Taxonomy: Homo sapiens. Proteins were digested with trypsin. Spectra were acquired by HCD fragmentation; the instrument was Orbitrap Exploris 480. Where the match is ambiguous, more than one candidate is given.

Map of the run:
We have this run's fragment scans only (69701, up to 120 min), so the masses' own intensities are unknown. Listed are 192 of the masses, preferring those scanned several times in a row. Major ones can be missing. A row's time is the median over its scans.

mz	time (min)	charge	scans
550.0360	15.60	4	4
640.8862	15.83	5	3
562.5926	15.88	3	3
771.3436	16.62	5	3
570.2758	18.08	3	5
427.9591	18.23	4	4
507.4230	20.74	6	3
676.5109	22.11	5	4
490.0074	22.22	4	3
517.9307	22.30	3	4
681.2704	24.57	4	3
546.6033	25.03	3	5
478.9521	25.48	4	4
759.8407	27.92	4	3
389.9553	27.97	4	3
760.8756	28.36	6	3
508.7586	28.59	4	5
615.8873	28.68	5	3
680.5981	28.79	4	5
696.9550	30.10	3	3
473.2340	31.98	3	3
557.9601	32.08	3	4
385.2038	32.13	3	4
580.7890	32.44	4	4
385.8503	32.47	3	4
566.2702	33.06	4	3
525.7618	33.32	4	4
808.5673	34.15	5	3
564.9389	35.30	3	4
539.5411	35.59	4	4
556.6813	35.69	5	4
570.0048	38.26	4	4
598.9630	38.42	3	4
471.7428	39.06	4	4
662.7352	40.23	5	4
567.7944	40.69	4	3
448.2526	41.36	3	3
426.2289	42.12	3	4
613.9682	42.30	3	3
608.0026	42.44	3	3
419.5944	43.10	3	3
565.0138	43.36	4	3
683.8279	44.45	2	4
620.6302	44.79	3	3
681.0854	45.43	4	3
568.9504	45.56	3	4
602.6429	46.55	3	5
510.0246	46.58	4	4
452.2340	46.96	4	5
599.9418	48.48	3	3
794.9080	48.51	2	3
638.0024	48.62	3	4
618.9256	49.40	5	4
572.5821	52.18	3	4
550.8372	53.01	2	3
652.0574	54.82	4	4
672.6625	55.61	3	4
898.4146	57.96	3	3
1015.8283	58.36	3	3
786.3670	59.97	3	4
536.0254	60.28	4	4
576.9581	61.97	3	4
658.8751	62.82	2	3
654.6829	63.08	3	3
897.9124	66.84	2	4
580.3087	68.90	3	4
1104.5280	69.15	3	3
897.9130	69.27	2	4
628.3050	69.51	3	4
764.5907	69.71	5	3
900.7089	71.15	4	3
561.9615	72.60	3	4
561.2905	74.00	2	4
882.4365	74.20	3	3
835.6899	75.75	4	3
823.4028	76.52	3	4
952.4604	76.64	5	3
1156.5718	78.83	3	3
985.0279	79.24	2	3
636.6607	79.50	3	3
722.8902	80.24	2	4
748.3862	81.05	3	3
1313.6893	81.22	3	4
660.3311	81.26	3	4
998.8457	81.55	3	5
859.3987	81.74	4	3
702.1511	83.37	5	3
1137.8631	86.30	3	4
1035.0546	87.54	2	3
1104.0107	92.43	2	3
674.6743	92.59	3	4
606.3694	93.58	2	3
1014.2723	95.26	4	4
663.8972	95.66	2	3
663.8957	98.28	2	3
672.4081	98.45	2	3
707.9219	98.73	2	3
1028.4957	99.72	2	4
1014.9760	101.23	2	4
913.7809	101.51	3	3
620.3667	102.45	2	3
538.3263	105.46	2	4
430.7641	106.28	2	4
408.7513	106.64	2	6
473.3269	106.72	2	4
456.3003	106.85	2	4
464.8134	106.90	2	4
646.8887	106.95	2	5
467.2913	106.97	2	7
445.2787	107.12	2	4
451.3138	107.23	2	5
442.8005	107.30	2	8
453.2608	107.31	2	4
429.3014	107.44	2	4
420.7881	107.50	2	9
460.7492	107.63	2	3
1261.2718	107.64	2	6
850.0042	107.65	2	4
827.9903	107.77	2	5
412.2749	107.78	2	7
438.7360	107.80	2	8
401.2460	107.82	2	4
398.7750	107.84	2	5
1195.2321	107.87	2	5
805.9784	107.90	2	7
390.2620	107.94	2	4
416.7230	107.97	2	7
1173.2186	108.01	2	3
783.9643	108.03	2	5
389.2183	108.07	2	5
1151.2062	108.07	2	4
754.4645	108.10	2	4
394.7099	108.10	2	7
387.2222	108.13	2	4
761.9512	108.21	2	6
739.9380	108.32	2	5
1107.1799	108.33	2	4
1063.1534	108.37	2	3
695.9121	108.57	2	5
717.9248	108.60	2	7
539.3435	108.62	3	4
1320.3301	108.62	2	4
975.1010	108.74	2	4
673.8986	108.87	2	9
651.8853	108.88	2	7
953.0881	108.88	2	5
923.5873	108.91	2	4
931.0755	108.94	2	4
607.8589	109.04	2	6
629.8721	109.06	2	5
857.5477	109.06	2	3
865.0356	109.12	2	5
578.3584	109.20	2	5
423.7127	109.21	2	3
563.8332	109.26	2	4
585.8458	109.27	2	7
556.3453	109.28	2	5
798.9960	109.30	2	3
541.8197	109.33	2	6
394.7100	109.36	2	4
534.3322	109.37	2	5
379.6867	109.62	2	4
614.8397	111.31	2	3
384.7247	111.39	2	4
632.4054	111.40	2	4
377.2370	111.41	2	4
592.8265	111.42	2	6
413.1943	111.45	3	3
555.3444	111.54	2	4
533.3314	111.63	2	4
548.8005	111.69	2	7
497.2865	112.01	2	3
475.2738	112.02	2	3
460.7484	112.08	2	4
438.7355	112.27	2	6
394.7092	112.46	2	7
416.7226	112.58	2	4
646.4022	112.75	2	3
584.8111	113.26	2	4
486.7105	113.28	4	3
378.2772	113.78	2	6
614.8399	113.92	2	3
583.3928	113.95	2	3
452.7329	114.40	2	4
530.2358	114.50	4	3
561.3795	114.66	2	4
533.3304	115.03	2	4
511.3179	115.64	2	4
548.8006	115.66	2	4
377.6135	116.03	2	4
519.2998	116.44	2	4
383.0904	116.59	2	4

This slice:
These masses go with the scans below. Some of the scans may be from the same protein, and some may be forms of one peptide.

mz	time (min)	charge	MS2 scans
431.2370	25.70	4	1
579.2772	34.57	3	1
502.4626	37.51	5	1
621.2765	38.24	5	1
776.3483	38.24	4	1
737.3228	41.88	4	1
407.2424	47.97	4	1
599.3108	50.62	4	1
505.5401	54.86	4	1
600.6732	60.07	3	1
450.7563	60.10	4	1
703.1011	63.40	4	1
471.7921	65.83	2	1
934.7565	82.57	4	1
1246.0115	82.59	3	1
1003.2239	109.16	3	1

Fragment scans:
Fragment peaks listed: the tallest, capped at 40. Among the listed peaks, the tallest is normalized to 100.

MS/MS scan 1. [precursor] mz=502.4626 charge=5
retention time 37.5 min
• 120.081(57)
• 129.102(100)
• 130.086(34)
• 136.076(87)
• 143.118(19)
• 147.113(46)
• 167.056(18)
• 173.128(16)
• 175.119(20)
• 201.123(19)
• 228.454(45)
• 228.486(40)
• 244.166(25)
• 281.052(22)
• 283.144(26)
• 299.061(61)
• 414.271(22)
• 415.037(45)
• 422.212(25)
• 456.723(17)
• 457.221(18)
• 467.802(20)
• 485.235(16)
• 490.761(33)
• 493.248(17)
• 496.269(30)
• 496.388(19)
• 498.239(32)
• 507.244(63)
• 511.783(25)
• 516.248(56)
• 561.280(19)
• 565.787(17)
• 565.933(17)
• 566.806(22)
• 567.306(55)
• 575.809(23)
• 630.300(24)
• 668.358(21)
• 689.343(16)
ID: VTFRHDSSTVEVQDDHIKGPLK (90%)
Annotation: 120.081 is Imm-F, 129.102 is y1-H2O, 130.086 is y1-NH3, 147.113 is y1, 173.128 is a2, 201.123 is b2, 414.271 is y4, 422.212 is b7^2, 456.723 is b8-H2O^2, 457.221 is b8-H2O^2+i, 507.244 is b9-H2O^2, 511.783 is y9^2, 516.248 is b9^2, 565.787 is b10^2, 566.806 is y10-H2O^2, 567.306 is y10-NH3^2, 575.809 is y10^2, 630.300 is b11^2

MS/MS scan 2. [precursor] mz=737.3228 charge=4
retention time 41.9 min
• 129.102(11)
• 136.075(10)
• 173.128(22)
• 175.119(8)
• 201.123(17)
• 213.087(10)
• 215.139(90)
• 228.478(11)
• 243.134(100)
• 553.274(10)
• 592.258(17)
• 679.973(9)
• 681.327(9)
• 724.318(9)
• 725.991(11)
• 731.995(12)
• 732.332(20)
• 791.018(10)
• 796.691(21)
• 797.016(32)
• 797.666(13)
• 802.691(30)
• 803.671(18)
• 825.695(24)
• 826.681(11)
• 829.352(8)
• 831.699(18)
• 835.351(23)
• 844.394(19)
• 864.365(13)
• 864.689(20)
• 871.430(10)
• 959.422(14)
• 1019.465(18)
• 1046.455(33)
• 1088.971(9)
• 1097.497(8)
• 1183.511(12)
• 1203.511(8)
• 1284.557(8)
ID: LEISPDSS[+79.9663]PERAHYTHSDYQYSQR (70%); or LEISPDS[+79.9663]SPERAHYTHSDYQYSQR (15%); or LEIS[+79.9663]PDSSPERAHYTHSDYQYSQR (10%)
These differ only in where the modification sits.
Annotation under the best match: 136.075 is Imm-Y, 173.128 is internal IS-CO, 175.119 is y1, 201.123 is internal IS, 213.087 is internal PD, 215.139 is a2, 243.134 is b2, 553.274 is y4, 592.258 is y9^2, 679.973 is y16^3, 681.327 is y5, 724.318 is y11^2, 835.351 is y20^3, 844.394 is y6, 864.365 is y21^3, 959.422 is y7, 1019.465 is y16^2, 1046.455 is y8, 1097.497 is y18-H3PO4^2, 1183.511 is y9, 1284.557 is y10

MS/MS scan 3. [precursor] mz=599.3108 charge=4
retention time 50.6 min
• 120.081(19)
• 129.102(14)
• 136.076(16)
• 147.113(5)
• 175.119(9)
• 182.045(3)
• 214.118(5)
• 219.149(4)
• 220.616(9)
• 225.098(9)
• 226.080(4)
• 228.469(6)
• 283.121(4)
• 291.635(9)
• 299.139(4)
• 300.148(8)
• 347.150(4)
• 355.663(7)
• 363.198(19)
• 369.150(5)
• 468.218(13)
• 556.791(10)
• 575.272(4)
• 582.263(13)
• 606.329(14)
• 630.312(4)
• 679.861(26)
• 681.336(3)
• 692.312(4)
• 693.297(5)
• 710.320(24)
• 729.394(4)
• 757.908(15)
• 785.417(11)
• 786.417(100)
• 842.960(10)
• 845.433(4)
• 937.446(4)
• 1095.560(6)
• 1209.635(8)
ID: SHSGVNQLGGVFVNGRPLPDSTR (99%)
Annotation: 120.081 is Imm-F, 175.119 is y1, 214.118 is internal VN, 225.098 is b2, 283.121 is b6-NH3^2, 291.635 is b6^2, 347.150 is b7-NH3^2, 355.663 is b7^2, 363.198 is y3, 369.150 is b4, 468.218 is b5, 556.791 is y10^2, 575.272 is y5, 582.263 is b6, 606.329 is y11^2, 679.861 is y12^2, 692.312 is b7-H2O, 693.297 is b7-NH3, 710.320 is b7, 729.394 is y13^2, 757.908 is y14^2, 785.417 is y7, 786.417 is y15^2, 842.960 is y16^2, 845.433 is b17-NH3^2, 937.446 is b10, 1095.560 is y10-NH3

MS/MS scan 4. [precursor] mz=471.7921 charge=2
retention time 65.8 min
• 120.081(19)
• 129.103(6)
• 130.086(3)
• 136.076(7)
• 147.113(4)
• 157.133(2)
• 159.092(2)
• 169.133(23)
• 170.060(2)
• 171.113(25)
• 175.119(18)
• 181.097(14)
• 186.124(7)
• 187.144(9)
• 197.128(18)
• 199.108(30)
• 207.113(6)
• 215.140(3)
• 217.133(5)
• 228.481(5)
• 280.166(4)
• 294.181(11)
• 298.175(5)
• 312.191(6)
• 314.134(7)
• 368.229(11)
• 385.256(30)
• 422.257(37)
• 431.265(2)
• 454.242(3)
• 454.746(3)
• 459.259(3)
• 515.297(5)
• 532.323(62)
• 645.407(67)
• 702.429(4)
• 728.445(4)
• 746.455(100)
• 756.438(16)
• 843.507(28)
ID: VPTIFPLR (99%)
Annotation: 120.081 is Imm-F, 169.133 is a2, 171.113 is internal PT-CO, 175.119 is y1, 181.097 is internal PT-H2O, 187.144 is internal TI-CO, 197.128 is b2, 199.108 is internal PT, 215.140 is internal TI, 280.166 is b3-H2O, 294.181 is internal PTI-H2O, 298.175 is b3, 312.191 is internal PTI, 368.229 is y3-NH3, 385.256 is y3, 422.257 is y7^2, 459.259 is internal PTIF, 515.297 is y4-NH3, 532.323 is y4, 645.407 is y5, 728.445 is y6-H2O, 746.455 is y6, 843.507 is y7

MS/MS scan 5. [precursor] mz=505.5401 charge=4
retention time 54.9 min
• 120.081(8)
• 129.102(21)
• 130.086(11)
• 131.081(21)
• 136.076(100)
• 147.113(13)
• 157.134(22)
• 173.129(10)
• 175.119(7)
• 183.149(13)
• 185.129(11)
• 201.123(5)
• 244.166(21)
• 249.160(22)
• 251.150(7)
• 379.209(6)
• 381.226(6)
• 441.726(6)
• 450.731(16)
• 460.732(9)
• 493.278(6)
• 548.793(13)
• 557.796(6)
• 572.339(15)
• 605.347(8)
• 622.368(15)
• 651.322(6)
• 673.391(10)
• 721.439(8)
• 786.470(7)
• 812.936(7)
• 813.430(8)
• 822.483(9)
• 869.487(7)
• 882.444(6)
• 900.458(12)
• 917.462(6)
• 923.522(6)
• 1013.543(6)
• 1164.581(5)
ID: LAPLGRPYESLTVQLHPK (99%)
Annotation: 129.102 is y1-H2O, 130.086 is y1-NH3, 136.076 is Imm-Y, 147.113 is y1, 157.134 is a2, 173.129 is internal SL-CO, 185.129 is b2, 201.123 is internal SL, 244.166 is y2, 251.150 is internal LH, 379.209 is internal QLH, 381.226 is y3, 605.347 is y5-NH3, 622.368 is y5, 721.439 is y6, 822.483 is y7, 869.487 is y15^2

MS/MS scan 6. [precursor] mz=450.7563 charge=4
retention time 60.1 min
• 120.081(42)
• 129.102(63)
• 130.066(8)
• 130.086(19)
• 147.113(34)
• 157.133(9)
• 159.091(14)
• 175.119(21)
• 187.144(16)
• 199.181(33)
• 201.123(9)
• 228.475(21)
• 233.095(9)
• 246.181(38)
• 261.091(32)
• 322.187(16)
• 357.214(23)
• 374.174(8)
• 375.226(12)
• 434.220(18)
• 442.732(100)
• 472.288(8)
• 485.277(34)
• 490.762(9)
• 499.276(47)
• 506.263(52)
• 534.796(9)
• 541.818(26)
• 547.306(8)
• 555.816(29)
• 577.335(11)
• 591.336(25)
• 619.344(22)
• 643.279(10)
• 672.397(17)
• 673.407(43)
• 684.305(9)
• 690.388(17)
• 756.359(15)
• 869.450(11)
ID: KLNEQRDILALMEVK (99%)
Annotation: 129.102 is y1-H2O, 130.086 is y1-NH3, 147.113 is y1, 233.095 is internal ME-CO, 246.181 is y2, 261.091 is internal ME, 357.214 is y3-H2O, 374.174 is internal LME, 375.226 is y3, 434.220 is b7-NH3^2, 442.732 is b7^2, 485.277 is b4, 490.762 is b8-NH3^2, 499.276 is b8^2, 506.263 is y4, 547.306 is b9-NH3^2, 555.816 is b9^2, 591.336 is b10^2, 619.344 is y5, 690.388 is y6

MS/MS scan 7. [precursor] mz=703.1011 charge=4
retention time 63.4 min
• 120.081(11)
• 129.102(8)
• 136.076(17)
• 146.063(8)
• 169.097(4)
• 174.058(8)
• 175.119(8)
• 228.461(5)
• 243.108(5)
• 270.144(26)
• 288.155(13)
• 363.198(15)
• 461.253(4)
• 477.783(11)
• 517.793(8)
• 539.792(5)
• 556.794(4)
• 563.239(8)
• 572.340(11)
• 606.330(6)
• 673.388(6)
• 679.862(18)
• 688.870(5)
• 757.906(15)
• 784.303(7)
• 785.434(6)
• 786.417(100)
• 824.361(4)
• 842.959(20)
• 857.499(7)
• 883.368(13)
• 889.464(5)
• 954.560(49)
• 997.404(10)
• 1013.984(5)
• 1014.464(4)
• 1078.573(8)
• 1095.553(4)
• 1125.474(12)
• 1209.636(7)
Relative to scan 3, this peptide measures about 415.16 Da heavier. The peaks in common include scan 3's y1, y3, y10^2, y11^2, y12^2, y14^2, y15^2 and y16^2. Shifted by that mass, divided by the ion's charge: scan 3's b4 to 784.303 (b7 here), b5 to 883.368 (b8 here), b7 to 1125.474 (b10 here), b7^2 to 563.239 (b10^2 here).
ID: [+42.0106]-MQNSHSGVNQLGGVFVNGRPLPDSTR (90%)
Annotation: 120.081 is Imm-F, 146.063 is a1, 174.058 is b1, 175.119 is y1, 243.108 is internal QN, 363.198 is y3, 556.794 is y10^2, 563.239 is b10^2, 606.330 is y11^2, 679.862 is y12^2, 757.906 is y14^2, 784.303 is b7, 786.417 is y15^2, 842.959 is y16^2, 883.368 is b8, 1095.553 is y10-NH3, 1125.474 is b10

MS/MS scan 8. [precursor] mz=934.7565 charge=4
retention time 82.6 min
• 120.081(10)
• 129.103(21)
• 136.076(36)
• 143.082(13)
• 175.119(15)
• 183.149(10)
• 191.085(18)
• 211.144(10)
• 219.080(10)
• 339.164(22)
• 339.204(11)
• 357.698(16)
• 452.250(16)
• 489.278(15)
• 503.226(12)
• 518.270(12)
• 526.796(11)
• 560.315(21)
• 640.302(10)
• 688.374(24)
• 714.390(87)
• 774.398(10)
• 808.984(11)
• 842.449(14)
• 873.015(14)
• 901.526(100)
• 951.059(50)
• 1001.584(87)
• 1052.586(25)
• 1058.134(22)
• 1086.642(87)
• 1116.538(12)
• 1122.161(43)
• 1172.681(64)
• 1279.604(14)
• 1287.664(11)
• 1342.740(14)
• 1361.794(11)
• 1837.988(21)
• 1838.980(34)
ID: SMGNLLEKENYLTAGLTVGQVRPLVPLQPVTQNR (99%)
Annotation: 136.076 is Imm-Y, 175.119 is y1, 183.149 is internal PL-CO, 191.085 is a2, 211.144 is internal PL, 219.080 is b2, 339.204 is internal PLQ, 357.698 is y6^2, 503.226 is b5, 518.270 is y4, 526.796 is y9^2, 640.302 is b11^2, 714.390 is y6, 808.984 is y14^2, 842.449 is y7, 873.015 is y15^2, 901.526 is y16^2, 951.059 is y17^2, 1001.584 is y18^2, 1052.586 is y9, 1058.134 is y19^2, 1086.642 is y20^2, 1116.538 is b10, 1122.161 is y21^2, 1172.681 is y22^2, 1279.604 is b11, 1342.740 is b25^2, 1361.794 is y12

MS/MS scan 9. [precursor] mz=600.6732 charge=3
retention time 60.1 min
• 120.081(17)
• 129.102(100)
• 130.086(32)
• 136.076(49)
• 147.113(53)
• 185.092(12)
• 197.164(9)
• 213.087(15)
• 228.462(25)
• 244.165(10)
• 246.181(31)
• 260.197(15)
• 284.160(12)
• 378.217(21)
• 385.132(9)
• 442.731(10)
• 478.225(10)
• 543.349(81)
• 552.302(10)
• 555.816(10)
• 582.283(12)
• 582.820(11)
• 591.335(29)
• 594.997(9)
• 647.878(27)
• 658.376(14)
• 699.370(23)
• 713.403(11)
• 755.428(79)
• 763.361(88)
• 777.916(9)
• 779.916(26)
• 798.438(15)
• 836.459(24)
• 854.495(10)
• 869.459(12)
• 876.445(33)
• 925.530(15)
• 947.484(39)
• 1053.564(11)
The same neutral mass as scan 6, at another charge and at about the same time. Shared peaks include scan 6's b7^2, b9^2, b10^2, y1 and y2.
ID: KLNEQRDILALMEVK (99%)
Annotation: 129.102 is y1-H2O, 130.086 is y1-NH3, 147.113 is y1, 246.181 is y2, 442.731 is b7^2, 555.816 is b9^2, 582.820 is b10-NH3^2, 591.335 is b10^2, 594.997 is precursor-NH3^3, 647.878 is b11^2, 658.376 is y11^2, 713.403 is b12^2, 777.916 is b13^2, 779.916 is y13^2, 836.459 is y14^2

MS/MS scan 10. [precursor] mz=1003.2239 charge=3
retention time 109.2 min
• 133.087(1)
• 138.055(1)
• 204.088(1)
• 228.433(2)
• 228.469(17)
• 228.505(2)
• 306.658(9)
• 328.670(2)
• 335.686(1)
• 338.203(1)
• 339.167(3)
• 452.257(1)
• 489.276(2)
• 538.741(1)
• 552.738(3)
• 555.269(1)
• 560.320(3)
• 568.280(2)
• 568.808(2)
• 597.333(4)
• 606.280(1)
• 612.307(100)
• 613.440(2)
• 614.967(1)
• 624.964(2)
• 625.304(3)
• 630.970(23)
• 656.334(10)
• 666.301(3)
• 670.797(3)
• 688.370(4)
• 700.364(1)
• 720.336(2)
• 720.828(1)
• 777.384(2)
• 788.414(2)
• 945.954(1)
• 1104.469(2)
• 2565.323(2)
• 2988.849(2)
ID: unknown

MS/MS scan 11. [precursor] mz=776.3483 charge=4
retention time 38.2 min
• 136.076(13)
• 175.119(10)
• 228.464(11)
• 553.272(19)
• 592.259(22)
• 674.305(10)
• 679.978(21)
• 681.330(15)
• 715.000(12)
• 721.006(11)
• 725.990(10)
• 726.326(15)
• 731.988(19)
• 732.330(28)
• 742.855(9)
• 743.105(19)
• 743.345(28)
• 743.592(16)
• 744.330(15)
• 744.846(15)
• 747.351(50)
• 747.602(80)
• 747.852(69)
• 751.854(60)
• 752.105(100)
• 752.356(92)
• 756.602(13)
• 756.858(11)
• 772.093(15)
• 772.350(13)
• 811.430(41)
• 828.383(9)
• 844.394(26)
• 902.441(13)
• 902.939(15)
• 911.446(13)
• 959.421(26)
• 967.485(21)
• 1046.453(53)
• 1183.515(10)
ID: RLEISPDSS[+79.9663]PERAHYTHSDYQYSQR (55%); or RLEIS[+79.9663]PDSSPERAHYTHSDYQYSQR (15%); or RLEISPDS[+79.9663]SPERAHYTHSDYQYSQR (10%)
These differ only in where the modification sits.
Annotation under the best match: 136.076 is Imm-Y, 175.119 is y1, 553.272 is y4, 592.259 is y9^2, 679.978 is y16^3, 681.330 is y5, 751.854 is precursor-H3PO4^4, 752.105 is precursor-H3PO4^4+i, 752.356 is precursor-H3PO4^4+2i, 772.093 is precursor-NH3^4, 772.350 is precursor-NH3^4+i, 811.430 is b7, 828.383 is b14^2, 844.394 is y6, 911.446 is b16-H3PO4^2, 959.421 is y7, 967.485 is b9-H3PO4, 1046.453 is y8, 1183.515 is y9

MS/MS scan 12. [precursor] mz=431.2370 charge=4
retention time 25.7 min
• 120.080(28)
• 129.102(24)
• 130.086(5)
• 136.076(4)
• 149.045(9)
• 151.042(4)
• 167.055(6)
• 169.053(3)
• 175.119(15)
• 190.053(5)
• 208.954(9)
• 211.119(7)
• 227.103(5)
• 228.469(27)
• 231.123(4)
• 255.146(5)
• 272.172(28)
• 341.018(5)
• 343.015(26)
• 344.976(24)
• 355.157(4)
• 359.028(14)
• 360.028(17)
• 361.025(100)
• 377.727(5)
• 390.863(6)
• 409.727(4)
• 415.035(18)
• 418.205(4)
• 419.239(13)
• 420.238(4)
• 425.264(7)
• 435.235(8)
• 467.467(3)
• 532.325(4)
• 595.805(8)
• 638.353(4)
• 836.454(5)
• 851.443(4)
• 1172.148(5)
ID: ARPVM[+15.9949]KHPEQIFPR (90%)
Annotation: 120.080 is Imm-F, 175.119 is y1, 211.119 is b2-NH3, 255.146 is y2-NH3, 272.172 is y2, 409.727 is b7-H2O^2, 419.239 is y3, 435.235 is b11^3, 532.325 is y4, 595.805 is b10^2, 836.454 is b7

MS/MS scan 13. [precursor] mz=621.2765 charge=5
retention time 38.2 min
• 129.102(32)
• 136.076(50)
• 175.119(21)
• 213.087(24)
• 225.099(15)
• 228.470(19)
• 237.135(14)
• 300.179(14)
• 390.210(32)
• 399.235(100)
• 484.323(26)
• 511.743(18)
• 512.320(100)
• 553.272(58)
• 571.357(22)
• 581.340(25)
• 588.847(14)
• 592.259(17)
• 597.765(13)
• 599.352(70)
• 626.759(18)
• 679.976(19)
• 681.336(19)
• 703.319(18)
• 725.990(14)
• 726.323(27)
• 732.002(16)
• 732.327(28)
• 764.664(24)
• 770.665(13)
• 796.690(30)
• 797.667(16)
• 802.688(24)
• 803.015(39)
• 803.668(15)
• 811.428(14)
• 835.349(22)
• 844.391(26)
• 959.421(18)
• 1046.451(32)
ID: RLEISPDSS[+79.9663]PERAHYTHSDYQYSQR (65%); or RLEISPDS[+79.9663]SPERAHYTHSDYQYSQR (15%); or RLEISPDSSPERAHYT[+79.9663]HSDYQYSQR (5%)
These differ only in where the modification sits.
Annotation under the best match: 136.076 is Imm-Y, 175.119 is y1, 213.087 is internal PD, 225.099 is internal HS, 300.179 is b5^2, 390.210 is y3, 399.235 is b3, 484.323 is a4, 512.320 is b4, 553.272 is y4, 571.357 is a5, 581.340 is b5-H2O, 592.259 is y9^2, 599.352 is b5, 679.976 is y16^3, 681.336 is y5, 811.428 is b7, 835.349 is y20^3, 844.391 is y6, 959.421 is y7, 1046.451 is y8

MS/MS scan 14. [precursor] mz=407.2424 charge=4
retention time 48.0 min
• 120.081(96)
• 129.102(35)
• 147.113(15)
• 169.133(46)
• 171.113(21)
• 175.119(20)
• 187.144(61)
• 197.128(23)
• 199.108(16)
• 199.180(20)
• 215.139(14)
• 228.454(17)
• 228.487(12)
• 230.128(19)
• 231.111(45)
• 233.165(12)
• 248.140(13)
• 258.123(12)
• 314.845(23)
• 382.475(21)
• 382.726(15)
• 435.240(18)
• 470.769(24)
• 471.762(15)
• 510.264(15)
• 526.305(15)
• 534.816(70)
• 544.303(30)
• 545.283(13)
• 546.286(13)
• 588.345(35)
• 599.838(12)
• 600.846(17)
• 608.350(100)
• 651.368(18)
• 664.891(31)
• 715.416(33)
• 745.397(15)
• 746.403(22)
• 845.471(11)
ID: VPTIFPLRGVNERK (90%)
Annotation: 120.081 is Imm-F, 129.102 is y1-H2O, 147.113 is y1, 169.133 is a2, 171.113 is internal PT-CO, 187.144 is internal TI-CO, 197.128 is b2, 199.108 is internal PT, 215.139 is internal TI, 382.475 is y13^4, 382.726 is y13^4+i, 526.305 is y9-NH3^2, 534.816 is y9^2, 599.838 is y10-NH3^2, 608.350 is y10^2, 664.891 is y11^2, 715.416 is y12^2

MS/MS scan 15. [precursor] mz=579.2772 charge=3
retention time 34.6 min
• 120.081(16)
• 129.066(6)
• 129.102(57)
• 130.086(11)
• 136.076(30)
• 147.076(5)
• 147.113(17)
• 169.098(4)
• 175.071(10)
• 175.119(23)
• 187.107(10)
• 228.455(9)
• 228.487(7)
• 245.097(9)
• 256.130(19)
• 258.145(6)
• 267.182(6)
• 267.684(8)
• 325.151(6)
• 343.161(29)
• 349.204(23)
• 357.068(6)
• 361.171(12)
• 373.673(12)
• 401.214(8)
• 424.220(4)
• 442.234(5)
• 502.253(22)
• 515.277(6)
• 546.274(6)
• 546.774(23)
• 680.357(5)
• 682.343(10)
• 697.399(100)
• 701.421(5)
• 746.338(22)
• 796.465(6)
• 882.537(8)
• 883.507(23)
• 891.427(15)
ID: VKEQYQDVPM[+15.9949]PEEK (90%)
Annotation: 129.102 is y1-H2O, 130.086 is y1-NH3, 136.076 is Imm-Y, 147.113 is y1, 258.145 is y2-H2O, 325.151 is y5^2, 343.161 is internal QDV, 373.673 is y6^2, 502.253 is y4, 682.343 is y6-CH4SO, 746.338 is y6, 891.427 is b7

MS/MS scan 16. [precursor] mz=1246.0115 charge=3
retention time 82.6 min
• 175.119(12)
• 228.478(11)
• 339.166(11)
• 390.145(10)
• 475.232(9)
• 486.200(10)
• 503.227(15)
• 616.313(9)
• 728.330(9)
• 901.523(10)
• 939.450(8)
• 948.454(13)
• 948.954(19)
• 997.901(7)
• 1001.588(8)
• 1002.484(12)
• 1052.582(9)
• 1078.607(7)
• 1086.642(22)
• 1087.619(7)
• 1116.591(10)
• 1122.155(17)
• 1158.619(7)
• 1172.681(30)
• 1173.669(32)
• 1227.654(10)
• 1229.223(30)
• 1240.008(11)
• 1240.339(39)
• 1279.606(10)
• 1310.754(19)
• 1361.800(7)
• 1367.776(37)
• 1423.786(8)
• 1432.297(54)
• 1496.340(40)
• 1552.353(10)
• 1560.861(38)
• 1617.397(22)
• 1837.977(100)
The same neutral mass as scan 8, in a different charge state and at about the same time. Shared peaks include that scan's y1, y9, y12, y16^2, y18^2, y20^2, y21^2 and y22^2.
ID: SMGNLLEKENYLTAGLTVGQVRPLVPLQPVTQNR (90%)
Annotation: 175.119 is y1, 390.145 is b4, 475.232 is a5, 486.200 is b5-NH3, 503.227 is b5, 616.313 is b6, 728.330 is b7-NH3, 901.523 is y16^2, 1001.588 is y18^2, 1002.484 is b9, 1052.582 is y9, 1086.642 is y20^2, 1122.155 is y21^2, 1172.681 is y22^2, 1227.654 is b23-H2O^2, 1229.223 is y23^2, 1240.008 is precursor-H2O^3, 1240.339 is precursor-NH3^3, 1279.606 is b11, 1310.754 is y24^2, 1361.800 is y12, 1367.776 is y25^2, 1423.786 is y26-NH3^2, 1432.297 is y26^2, 1496.340 is y27^2, 1552.353 is y28-NH3^2, 1560.861 is y28^2, 1617.397 is y29^2

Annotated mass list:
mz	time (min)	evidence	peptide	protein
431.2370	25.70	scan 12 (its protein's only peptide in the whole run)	ARPVM[+15.9949]KHPEQIFPR	MRPS9 (rests on one peptide)
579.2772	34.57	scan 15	VKEQYQDVPM[+15.9949]PEEK	PKP2
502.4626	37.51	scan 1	VTFRHDSSTVEVQDDHIKGPLK	ARID4B
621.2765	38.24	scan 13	RLEISPDSS[+79.9663]PERAHYTHSDYQYSQR (site uncertain)	PKP2
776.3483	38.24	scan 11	RLEISPDSS[+79.9663]PERAHYTHSDYQYSQR (uncertain)	PKP2, if the peptide is right
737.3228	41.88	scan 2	LEISPDSS[+79.9663]PERAHYTHSDYQYSQR (site uncertain)	PKP2
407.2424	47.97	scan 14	VPTIFPLRGVNERK	THAP11
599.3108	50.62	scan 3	SHSGVNQLGGVFVNGRPLPDSTR	PAX6
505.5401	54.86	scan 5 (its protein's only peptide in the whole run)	LAPLGRPYESLTVQLHPK	ZSCAN16 (rests on one peptide)
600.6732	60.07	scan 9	KLNEQRDILALMEVK	THAP11
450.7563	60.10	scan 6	KLNEQRDILALMEVK	THAP11
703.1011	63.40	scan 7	[+42.0106]-MQNSHSGVNQLGGVFVNGRPLPDSTR	PAX6
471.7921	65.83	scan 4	VPTIFPLR	THAP11
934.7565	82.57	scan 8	SMGNLLEKENYLTAGLTVGQVRPLVPLQPVTQNR	PKP2
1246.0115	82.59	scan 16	SMGNLLEKENYLTAGLTVGQVRPLVPLQPVTQNR	PKP2
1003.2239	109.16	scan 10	unassigned	-

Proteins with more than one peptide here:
- Scans 2, 8, 13, 15 and 16: 4 peptides of Plakophilin-2 (PKP2, Q99959). These scans cover residues 147-171, 251-284 and 655-668 of its 881 residues. Scan 11 may belong here too.
- Scans 3 and 7: 2 peptides of Paired box protein Pax-6 (PAX6, P26367). These scans cover residues 1-26 of its 422 residues.
- Scans 4, 6, 9 and 14: 3 peptides of THAP domain-containing protein 11 (THAP11, Q96EK4). These scans cover residues 76-89 and 260-274 of its 314 residues.